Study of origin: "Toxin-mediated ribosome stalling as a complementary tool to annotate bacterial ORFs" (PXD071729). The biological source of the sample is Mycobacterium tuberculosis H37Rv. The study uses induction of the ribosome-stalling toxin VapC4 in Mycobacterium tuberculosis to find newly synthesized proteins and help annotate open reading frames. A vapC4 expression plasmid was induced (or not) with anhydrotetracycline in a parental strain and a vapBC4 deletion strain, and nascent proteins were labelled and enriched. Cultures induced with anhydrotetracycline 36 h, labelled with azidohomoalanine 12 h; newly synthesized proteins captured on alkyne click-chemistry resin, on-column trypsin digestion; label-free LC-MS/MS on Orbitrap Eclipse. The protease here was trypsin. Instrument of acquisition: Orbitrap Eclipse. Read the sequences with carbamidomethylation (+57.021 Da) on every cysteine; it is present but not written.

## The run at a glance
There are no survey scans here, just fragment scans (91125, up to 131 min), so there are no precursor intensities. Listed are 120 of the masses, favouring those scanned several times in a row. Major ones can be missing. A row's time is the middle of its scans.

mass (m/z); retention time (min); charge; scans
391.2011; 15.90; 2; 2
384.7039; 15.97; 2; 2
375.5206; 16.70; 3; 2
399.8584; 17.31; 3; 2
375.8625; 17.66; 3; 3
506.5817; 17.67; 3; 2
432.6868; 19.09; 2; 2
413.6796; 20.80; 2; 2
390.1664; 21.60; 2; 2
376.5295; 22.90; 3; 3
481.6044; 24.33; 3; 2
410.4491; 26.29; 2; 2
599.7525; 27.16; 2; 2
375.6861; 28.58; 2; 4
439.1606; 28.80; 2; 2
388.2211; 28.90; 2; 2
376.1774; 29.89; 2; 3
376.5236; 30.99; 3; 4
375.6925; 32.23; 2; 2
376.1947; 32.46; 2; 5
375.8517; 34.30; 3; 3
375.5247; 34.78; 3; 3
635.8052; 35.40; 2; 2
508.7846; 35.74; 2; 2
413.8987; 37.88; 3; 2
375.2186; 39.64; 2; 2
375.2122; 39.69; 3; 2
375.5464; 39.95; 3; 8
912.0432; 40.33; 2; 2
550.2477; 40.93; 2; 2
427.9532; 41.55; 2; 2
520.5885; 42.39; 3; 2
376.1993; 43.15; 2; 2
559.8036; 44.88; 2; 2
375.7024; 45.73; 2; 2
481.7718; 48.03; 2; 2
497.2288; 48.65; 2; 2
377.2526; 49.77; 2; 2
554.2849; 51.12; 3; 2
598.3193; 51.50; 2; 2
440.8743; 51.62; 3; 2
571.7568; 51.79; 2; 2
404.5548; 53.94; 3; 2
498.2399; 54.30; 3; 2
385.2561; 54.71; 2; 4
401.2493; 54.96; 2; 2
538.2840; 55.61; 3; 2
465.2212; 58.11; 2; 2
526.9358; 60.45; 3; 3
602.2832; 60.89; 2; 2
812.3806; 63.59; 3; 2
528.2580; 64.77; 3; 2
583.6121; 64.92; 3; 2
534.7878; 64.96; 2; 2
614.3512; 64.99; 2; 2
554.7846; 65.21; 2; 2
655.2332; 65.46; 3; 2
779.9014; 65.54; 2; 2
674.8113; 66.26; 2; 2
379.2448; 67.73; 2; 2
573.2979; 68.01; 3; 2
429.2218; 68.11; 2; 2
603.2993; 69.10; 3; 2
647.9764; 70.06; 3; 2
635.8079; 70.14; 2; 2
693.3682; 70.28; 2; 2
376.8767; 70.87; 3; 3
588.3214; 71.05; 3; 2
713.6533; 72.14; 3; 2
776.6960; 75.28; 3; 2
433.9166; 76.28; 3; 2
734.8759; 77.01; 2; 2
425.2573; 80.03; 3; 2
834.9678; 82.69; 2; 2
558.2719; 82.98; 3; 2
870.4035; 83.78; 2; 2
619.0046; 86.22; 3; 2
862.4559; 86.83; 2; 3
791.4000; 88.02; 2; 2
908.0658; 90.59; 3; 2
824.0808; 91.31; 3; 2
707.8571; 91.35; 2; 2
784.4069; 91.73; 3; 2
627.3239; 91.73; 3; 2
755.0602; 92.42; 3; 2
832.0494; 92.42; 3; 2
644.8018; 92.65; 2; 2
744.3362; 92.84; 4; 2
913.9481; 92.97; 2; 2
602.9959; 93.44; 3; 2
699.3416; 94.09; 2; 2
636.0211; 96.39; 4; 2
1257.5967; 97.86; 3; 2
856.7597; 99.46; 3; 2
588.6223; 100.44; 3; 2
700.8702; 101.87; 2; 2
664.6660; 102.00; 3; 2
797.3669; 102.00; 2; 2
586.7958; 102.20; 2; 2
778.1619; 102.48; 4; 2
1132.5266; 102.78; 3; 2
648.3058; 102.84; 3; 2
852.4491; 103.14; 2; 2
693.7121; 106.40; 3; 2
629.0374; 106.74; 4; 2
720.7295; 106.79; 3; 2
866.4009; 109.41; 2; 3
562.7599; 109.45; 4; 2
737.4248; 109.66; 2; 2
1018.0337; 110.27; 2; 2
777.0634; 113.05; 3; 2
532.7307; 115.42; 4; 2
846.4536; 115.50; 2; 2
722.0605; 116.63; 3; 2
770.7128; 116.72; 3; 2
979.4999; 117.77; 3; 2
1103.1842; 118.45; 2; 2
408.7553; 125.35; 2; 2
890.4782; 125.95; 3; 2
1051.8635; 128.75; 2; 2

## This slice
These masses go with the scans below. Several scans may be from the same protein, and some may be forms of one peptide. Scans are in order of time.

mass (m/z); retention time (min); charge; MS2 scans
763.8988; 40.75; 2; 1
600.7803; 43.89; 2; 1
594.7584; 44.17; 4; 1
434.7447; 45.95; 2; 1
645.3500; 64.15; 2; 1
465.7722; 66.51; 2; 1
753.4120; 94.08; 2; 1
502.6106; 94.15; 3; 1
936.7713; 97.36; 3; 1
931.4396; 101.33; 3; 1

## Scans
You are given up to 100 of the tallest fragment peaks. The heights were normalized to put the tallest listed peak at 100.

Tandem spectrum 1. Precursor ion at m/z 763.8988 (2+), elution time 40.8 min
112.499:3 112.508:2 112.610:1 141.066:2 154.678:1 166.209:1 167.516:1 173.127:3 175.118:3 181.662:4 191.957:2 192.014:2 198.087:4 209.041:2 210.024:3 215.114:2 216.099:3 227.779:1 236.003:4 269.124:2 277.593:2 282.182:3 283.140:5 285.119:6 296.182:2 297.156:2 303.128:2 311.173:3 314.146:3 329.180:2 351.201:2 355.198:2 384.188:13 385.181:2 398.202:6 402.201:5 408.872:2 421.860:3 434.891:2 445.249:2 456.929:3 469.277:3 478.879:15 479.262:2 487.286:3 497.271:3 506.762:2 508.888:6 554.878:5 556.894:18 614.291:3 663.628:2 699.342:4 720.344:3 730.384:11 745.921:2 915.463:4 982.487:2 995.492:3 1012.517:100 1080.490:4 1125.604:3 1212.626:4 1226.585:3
Assigned peaks: y1+ at 175.118 | int. SQ-H2O at 198.087 | int. SQ at 216.099 | int. PGQ at 283.140 | int. SQS-H2O at 285.119 | b3-H2O+ at 297.156 | int. SQS at 303.128 | int. QSI-H2O at 311.173 | int. QSI at 329.180 | int. SIPG at 355.198 | b4-H2O+ at 384.188 | b4+ at 402.201 | y4+ at 445.249 | b5-H2O+ at 497.271 | y10++ at 506.762 | y7+ at 730.384 | y9+ at 915.463 | y10-NH3+ at 995.492 | y10+ at 1012.517 | y11+ at 1125.604 | y12+ at 1212.626
Candidates:
1) VSQSIPGQPTSQAAR	firm
Source protein: Possible conserved transmembrane protein (Rv0200, O53651)

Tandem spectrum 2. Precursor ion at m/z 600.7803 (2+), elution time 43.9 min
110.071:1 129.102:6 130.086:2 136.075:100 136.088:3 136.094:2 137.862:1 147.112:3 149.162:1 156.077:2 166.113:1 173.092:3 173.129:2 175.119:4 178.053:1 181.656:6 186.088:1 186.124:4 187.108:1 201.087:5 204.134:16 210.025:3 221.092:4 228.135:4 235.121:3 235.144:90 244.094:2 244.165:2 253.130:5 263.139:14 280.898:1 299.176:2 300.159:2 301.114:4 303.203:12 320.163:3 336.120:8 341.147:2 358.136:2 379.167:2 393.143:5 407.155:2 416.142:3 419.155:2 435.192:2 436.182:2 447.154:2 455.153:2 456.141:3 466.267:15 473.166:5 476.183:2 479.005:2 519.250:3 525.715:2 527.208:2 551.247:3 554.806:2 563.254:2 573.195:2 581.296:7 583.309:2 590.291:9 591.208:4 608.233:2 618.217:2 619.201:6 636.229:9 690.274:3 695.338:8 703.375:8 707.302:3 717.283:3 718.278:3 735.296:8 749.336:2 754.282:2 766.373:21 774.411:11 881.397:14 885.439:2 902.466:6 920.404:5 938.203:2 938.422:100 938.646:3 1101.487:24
Assigned peaks: y1-H2O+ at 129.102 | y1-NH3+ at 130.086 | imm. Y at 136.075 | y1+ at 147.112 | int. AN at 186.088 | y2-H2O+ at 186.124 | y2-NH3+ at 187.108 | y2+ at 204.134 | int. YG at 221.092 | a2+ at 235.144 | int. GDA at 244.094 | b2+ at 263.139 | int. DAN at 301.114 | y3+ at 303.203 | b3+ at 320.163 | int. YGD at 336.120 | int. GDAN at 358.136 | int. NDY at 393.143 | int. YGDA at 407.155 | int. DAND at 416.142 | b4+ at 435.192 | y4+ at 466.267 | y10++ at 551.247 | y5+ at 581.296 | y6+ at 695.338 | a7+ at 707.302 | b7-H2O+ at 717.283 | b7+ at 735.296 | y7+ at 766.373 | y8+ at 881.397 | y9-H2O+ at 920.404 | y9+ at 938.422 | y10+ at 1101.487
Candidates:
1) VYGDANDYVGK	firm
Source protein: Glutamate synthase [NADPH] large chain (gltB, P96218)
Likely interfering peptide: AEVQAIATDGAR [z=2] - y1+ at 175.119 | b2+ at 201.087 | b3+ at 300.159 | y5+ at 519.250 | y6+ at 590.291 | y7+ at 703.375 | y8+ at 774.411 | y9+ at 902.466

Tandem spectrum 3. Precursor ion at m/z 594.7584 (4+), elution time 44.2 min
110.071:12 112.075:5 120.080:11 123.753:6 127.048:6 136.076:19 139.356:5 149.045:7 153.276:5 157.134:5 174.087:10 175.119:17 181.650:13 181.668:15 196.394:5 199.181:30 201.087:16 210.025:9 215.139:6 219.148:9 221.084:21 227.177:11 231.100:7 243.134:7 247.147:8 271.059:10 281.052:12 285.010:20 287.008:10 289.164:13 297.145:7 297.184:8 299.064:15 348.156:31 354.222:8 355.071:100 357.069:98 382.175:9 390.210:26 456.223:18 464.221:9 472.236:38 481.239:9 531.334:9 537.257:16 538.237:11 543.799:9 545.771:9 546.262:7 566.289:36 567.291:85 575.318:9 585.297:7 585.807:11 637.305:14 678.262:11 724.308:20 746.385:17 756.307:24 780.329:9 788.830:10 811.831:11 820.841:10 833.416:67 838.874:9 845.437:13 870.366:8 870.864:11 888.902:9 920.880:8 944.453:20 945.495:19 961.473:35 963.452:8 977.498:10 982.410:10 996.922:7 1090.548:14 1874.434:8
Assigned peaks: imm. H at 110.071 | imm. Y at 136.076 | a2+ at 174.087 | y1+ at 175.119 | y3+ at 289.164 | y4+ at 390.210 | b6+ at 538.237 | b7+ at 637.305 | y12++ at 678.262 | y14-CH4SO++ at 724.308 | y14++ at 756.307 | y15-CH4SO++ at 788.830 | y15-H2O++ at 811.831 | y15++ at 820.841 | b17++ at 838.874 | y16++ at 870.366 | y16++ M+1 at 870.864 | y9-CH4SO+ at 982.410
Candidates:
1) NSGAHAVVEGVGDHGCEYM[Oxidation]TGGR	good
Source protein: Glutamate synthase [NADPH] large chain (gltB, P96218)

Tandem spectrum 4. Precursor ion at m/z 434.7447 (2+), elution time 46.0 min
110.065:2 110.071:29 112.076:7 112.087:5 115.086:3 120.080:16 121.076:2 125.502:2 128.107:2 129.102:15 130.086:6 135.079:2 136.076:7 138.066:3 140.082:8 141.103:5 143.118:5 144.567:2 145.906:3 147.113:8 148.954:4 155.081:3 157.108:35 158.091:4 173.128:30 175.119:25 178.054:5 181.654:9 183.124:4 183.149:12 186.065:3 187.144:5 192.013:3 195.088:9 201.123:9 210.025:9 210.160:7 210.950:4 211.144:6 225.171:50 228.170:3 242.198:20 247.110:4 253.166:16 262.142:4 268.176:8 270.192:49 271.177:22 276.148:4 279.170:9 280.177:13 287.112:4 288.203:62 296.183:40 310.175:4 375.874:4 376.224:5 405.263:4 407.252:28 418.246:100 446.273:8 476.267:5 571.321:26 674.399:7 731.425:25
Assigned peaks: imm. H at 110.071 | imm. R-NH3 at 112.087 | y1-H2O+ at 157.108 | y1-NH3+ at 158.091 | y1+ at 175.119 | b2+ at 195.088 | b3-H2O+ at 276.148 | y4+ at 476.267 | y6+ at 674.399 | y7+ at 731.425
Candidates:
1) HGVVGLMR	good
Source protein: Uncharacterized oxidoreductase Rv2750 (Rv2750, P9WGS5)

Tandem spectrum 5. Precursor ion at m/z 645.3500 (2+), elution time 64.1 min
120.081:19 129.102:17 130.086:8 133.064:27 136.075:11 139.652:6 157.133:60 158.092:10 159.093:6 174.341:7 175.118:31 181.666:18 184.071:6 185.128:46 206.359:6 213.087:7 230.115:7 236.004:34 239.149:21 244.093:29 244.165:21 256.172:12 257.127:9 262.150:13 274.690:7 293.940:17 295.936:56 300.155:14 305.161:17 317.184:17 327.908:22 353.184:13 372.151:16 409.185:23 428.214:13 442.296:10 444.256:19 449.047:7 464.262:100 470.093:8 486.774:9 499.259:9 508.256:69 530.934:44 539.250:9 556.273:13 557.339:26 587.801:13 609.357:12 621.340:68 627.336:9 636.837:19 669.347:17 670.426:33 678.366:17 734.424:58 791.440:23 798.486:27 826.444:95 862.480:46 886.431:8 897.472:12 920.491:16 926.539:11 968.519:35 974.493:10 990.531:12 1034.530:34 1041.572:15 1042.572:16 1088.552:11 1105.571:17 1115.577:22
Assigned peaks: a2+ at 157.133 | y1-NH3+ at 158.092 | y1+ at 175.118 | b2+ at 185.128 | y2+ at 262.150 | b3+ at 300.155 | int. DQQ at 372.151 | y3+ at 409.185 | b4+ at 428.214 | y4-CH4SO+ at 444.256 | y8-H2O++ at 486.774 | y4+ at 508.256 | b5-NH3+ at 539.250 | b5+ at 556.273 | y5-CH4SO+ at 557.339 | y5+ at 621.340 | parent-NH3++ at 636.837 | b6+ at 669.347 | y6-CH4SO+ at 670.426 | y6+ at 734.424 | y7-CH4SO+ at 798.486 | y7+ at 862.480 | y8-CH4SO+ at 926.539 | y8+ at 990.531 | y9-CH4SO+ at 1041.572 | y9-CH4SO+ M+1 at 1042.572 | y9-NH3+ at 1088.552 | y9+ at 1105.571 | b10+ at 1115.577
Candidates:
1) ALDQQLIVM[Oxidation]SR	firm
Source protein: Glutamate synthase [NADPH] large chain (gltB, P96218)

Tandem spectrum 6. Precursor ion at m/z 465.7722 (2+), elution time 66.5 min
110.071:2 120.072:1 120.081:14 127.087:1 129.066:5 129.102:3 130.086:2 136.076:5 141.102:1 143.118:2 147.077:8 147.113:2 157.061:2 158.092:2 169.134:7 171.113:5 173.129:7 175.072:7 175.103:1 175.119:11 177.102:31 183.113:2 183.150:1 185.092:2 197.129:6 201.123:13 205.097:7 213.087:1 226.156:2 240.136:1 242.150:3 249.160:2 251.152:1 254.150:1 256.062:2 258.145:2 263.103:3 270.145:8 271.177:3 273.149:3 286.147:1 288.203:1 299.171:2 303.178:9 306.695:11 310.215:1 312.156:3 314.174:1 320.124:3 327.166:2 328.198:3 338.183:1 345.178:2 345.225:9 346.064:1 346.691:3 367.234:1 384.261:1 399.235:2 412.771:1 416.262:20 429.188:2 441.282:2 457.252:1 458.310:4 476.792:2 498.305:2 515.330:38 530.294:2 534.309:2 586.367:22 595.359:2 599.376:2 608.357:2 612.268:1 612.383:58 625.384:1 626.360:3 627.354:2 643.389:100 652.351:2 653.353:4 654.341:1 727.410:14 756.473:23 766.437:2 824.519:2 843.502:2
Assigned peaks: int. GA at 129.066 | int. LG-CO at 143.118 | a2+ at 147.077 | b2-H2O+ at 157.061 | y1-NH3+ at 158.092 | int. LG at 171.113 | int. SL-CO at 173.129 | b2+ at 175.072 | y1+ at 175.119 | int. SL-H2O at 183.113 | int. SL at 201.123 | int. SLG-H2O at 240.136 | int. LGA at 242.150 | int. SLG at 258.145 | b3-H2O+ at 270.145 | y2-NH3+ at 271.177 | y2+ at 288.203 | int. LGAG at 299.171 | b4-H2O+ at 327.166 | y3-NH3+ at 328.198 | b4+ at 345.178 | y3+ at 345.225 | y4-NH3+ at 441.282 | y4+ at 458.310 | y5-NH3+ at 498.305 | y5+ at 515.330 | y6+ at 586.367 | y7-NH3+ at 626.360 | y7+ at 643.389 | y8+ at 756.473 | y9+ at 843.502
Candidates:
1) SSLGAGLGLR	firm
Source protein: Uncharacterized PPE family protein PPE33 (PPE33, P9WI03)

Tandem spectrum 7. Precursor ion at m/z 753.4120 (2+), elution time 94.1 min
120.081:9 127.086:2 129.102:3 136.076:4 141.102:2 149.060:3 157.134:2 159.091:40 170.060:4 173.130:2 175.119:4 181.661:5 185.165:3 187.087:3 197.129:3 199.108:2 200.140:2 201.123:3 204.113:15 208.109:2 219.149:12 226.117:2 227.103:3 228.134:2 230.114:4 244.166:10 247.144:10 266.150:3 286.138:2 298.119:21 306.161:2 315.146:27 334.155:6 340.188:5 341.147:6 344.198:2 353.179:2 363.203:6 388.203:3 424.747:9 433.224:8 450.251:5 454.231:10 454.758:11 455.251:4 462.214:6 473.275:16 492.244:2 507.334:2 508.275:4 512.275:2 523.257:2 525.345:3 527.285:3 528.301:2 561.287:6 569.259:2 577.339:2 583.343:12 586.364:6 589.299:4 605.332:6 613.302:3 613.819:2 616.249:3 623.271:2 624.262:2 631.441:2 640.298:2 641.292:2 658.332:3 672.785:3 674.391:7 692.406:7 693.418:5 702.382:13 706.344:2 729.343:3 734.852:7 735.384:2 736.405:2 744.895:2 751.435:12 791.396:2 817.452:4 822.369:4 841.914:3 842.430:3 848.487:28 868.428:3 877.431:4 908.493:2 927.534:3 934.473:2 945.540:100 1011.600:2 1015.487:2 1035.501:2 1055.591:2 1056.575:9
Assigned peaks: imm. F at 120.081 | y1-H2O+ at 129.102 | imm. W at 159.091 | int. PE-CO at 199.108 | a2+ at 219.149 | int. QP at 226.117 | int. PE at 227.103 | y2+ at 244.166 | b2+ at 247.144 | int. PPA at 266.150 | int. FW-CO at 306.161 | int. WQ at 315.146 | int. FW at 334.155 | int. PEI at 340.188 | int. PPPA at 363.203 | y8++ at 424.747 | b3+ at 433.224 | int. FWQ at 462.214 | y9++ at 473.275 | int. PPAPE at 492.244 | int. PAPEI at 508.275 | y10-H2O++ at 528.301 | b4+ at 561.287 | y5+ at 583.343 | int. PPPAPE at 589.299 | int. PPAPEI at 605.332 | b5+ at 658.332 | parent-NH3++ at 744.895 | y7+ at 751.435 | y8+ at 848.487 | y9-H2O+ at 927.534 | y9+ at 945.540 | y10-H2O+ at 1055.591 | y10-NH3+ at 1056.575
Candidates:
1) VFWQPPPAPEIPK	firm
Source protein: Uncharacterized PPE family protein PPE33 (PPE33, P9WI03)

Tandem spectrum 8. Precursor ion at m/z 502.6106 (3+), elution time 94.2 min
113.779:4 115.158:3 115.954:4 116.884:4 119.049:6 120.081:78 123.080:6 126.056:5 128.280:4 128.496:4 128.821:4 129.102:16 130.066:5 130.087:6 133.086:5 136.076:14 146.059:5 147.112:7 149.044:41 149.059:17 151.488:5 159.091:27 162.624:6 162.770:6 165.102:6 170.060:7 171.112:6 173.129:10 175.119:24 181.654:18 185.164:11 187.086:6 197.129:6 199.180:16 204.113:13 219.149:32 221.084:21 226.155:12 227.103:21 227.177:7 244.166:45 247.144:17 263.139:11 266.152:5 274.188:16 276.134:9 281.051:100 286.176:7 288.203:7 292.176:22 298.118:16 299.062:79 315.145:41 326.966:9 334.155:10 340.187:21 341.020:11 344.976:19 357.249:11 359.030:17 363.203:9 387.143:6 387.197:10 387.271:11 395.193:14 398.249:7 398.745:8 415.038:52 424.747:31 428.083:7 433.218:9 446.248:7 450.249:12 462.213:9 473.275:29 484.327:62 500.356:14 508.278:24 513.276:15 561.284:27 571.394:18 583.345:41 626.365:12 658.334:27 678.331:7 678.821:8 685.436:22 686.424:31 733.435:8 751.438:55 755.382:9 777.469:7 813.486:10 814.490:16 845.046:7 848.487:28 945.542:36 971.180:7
Same neutral mass as scan 7, in a different charge state and at about the same time. Shared peaks include scan 7's b5+, y2+, y5+, y7+, y8+, y8++, y9+ and y9++.
Assigned peaks: imm. F at 120.081 | y1-H2O+ at 129.102 | y1-NH3+ at 130.087 | y1+ at 147.112 | imm. W at 159.091 | a2+ at 219.149 | y2-H2O+ at 226.155 | y2+ at 244.166 | b2+ at 247.144 | y5++ at 292.176 | int. PEI at 340.187 | y3+ at 357.249 | int. PPPA at 363.203 | int. PAPE at 395.193 | y8++ at 424.747 | int. FWQ at 462.213 | y9++ at 473.275 | int. PAPEI at 508.278 | b4+ at 561.284 | y5+ at 583.345 | b5+ at 658.334 | y7+ at 751.438 | b6+ at 755.382 | y8+ at 848.487 | y9+ at 945.542
Candidates:
1) VFWQPPPAPEIPK	firm
Source protein: Uncharacterized PPE family protein PPE33 (PPE33, P9WI03)

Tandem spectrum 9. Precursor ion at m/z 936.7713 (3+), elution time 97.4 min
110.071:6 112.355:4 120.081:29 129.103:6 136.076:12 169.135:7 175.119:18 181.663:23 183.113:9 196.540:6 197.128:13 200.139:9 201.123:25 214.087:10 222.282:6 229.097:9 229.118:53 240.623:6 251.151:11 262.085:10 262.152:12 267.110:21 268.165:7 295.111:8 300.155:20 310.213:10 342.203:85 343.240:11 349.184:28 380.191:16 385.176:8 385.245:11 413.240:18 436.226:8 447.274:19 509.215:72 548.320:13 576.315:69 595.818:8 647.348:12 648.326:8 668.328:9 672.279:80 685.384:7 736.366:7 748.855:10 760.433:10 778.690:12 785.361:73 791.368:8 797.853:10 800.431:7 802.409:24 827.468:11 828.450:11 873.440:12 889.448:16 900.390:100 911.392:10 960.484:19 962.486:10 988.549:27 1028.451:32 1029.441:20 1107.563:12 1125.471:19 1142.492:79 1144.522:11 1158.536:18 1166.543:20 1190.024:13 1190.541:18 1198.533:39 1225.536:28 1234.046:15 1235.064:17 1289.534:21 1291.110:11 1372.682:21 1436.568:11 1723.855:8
Assigned peaks: imm. H at 110.071 | imm. F at 120.081 | imm. Y at 136.076 | int. PV-CO at 169.135 | y1+ at 175.119 | int. PV at 197.128 | a2+ at 201.123 | b2+ at 229.118 | int. LH at 251.151 | int. M[Oxidation]N at 262.085 | y2+ at 262.152 | int. HE at 267.110 | int. APV at 268.165 | int. FM[Oxidation] at 295.111 | int. DLA at 300.155 | int. PVL at 310.213 | b3+ at 342.203 | y3+ at 349.184 | int. LHE at 380.191 | int. PESA at 385.176 | a4+ at 385.245 | b4+ at 413.240 | int. PVLH at 447.274 | y4+ at 509.215 | int. PVLHE at 576.315 | y5+ at 672.279 | y6+ at 785.361 | y7+ at 900.390 | b9+ at 988.549 | y8+ at 1028.451 | y9-NH3+ at 1125.471 | y9+ at 1142.492 | y20-CH4SO++ at 1166.543 | y20-NH3++ at 1190.024 | y20++ at 1198.533 | y21-NH3++ at 1225.536 | y21++ at 1234.046 | y10+ at 1289.534
Candidates:
1) LDLAPVLHEPESAFM[Oxidation]NQDLYCSSR	firm
Source protein: Glutamate synthase [NADPH] large chain (gltB, P96218)

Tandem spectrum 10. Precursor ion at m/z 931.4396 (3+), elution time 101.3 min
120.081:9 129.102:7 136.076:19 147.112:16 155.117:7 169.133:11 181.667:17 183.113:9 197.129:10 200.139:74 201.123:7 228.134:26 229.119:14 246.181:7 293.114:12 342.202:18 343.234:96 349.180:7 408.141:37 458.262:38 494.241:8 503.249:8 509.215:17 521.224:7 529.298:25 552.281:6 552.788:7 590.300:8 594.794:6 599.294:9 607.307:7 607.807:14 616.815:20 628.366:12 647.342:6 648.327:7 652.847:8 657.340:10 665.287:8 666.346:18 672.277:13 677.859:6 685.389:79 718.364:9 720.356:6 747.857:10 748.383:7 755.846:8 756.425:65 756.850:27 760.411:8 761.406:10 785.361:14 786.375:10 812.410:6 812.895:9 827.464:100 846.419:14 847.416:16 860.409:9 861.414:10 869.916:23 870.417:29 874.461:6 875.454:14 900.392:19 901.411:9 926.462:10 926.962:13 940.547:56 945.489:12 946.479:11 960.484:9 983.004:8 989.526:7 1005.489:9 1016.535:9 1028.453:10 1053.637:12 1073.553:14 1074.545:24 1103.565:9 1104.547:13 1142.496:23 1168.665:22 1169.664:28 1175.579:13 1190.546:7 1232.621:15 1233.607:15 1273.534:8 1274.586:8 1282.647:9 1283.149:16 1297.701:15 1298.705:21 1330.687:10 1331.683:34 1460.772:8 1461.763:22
Against scan 9, this peptide measures about 16.00 Da lighter. Recurring here: scan 9's b3+, y3+, y4+, y5+, y6+, y7+, y8+ and y9+. Moved by the same mass, divided by the ion's charge: that scan's y10+ to 1273.534, y20++ to 1190.546.
Assigned peaks: imm. F at 120.081 | imm. Y at 136.076 | a2+ at 201.123 | b2+ at 229.119 | b3+ at 342.202 | y3+ at 349.180 | y4+ at 509.215 | y5+ at 672.277 | b13-H2O++ at 677.859 | y6+ at 785.361 | y7+ at 900.392 | y8+ at 1028.453 | y9+ at 1142.496 | y20++ at 1190.546 | y10+ at 1273.534
Candidates:
1) LDLAPVLHEPESAFMNQDLYCSSR	good
Source protein: Glutamate synthase [NADPH] large chain (gltB, P96218)
Likely interfering peptide: NLPAGHGLNAQTGVYEDLLAAGVADPVK [z=3] - y1+ at 147.112 | b2+ at 228.134 | y2+ at 246.181 | y3+ at 343.234 | y4+ at 458.262 | y5+ at 529.298 | y6+ at 628.366 | y7+ at 685.389 | y8+ at 756.425 | b8+ at 760.411 | y9+ at 827.464 | b9+ at 874.461 | y10+ at 940.547 | b10+ at 945.489 | y11+ at 1053.637 | b11+ at 1073.553 | y12+ at 1168.665 | y13+ at 1297.701 | b14+ at 1330.687 | y14+ at 1460.772

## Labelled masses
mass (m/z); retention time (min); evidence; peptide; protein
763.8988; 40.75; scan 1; VSQSIPGQPTSQAAR; Possible conserved transmembrane protein (O53651)
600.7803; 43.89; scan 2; VYGDANDYVGK; gltB
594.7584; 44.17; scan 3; NSGAHAVVEGVGDHGCEYM[Oxidation]TGGR; gltB
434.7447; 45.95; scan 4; HGVVGLMR; Rv2750
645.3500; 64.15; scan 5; ALDQQLIVM[Oxidation]SR; gltB
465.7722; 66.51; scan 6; SSLGAGLGLR; PPE33
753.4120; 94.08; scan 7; VFWQPPPAPEIPK; PPE33
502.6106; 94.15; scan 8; VFWQPPPAPEIPK; PPE33
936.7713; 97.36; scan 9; LDLAPVLHEPESAFM[Oxidation]NQDLYCSSR; gltB
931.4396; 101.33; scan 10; LDLAPVLHEPESAFMNQDLYCSSR; gltB

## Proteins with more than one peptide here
- Scans 2, 3, 5, 9 and 10: 4 peptides of Glutamate synthase [NADPH] large chain (gltB, P96218). These scans cover residues 1216-1239, 1247-1257, 1325-1335 and 1389-1411 of its 1527 residues.
- Scans 6, 7 and 8: 2 peptides of Uncharacterized PPE family protein PPE33 (PPE33, P9WI03). These scans cover residues 282-304 of its 468 residues.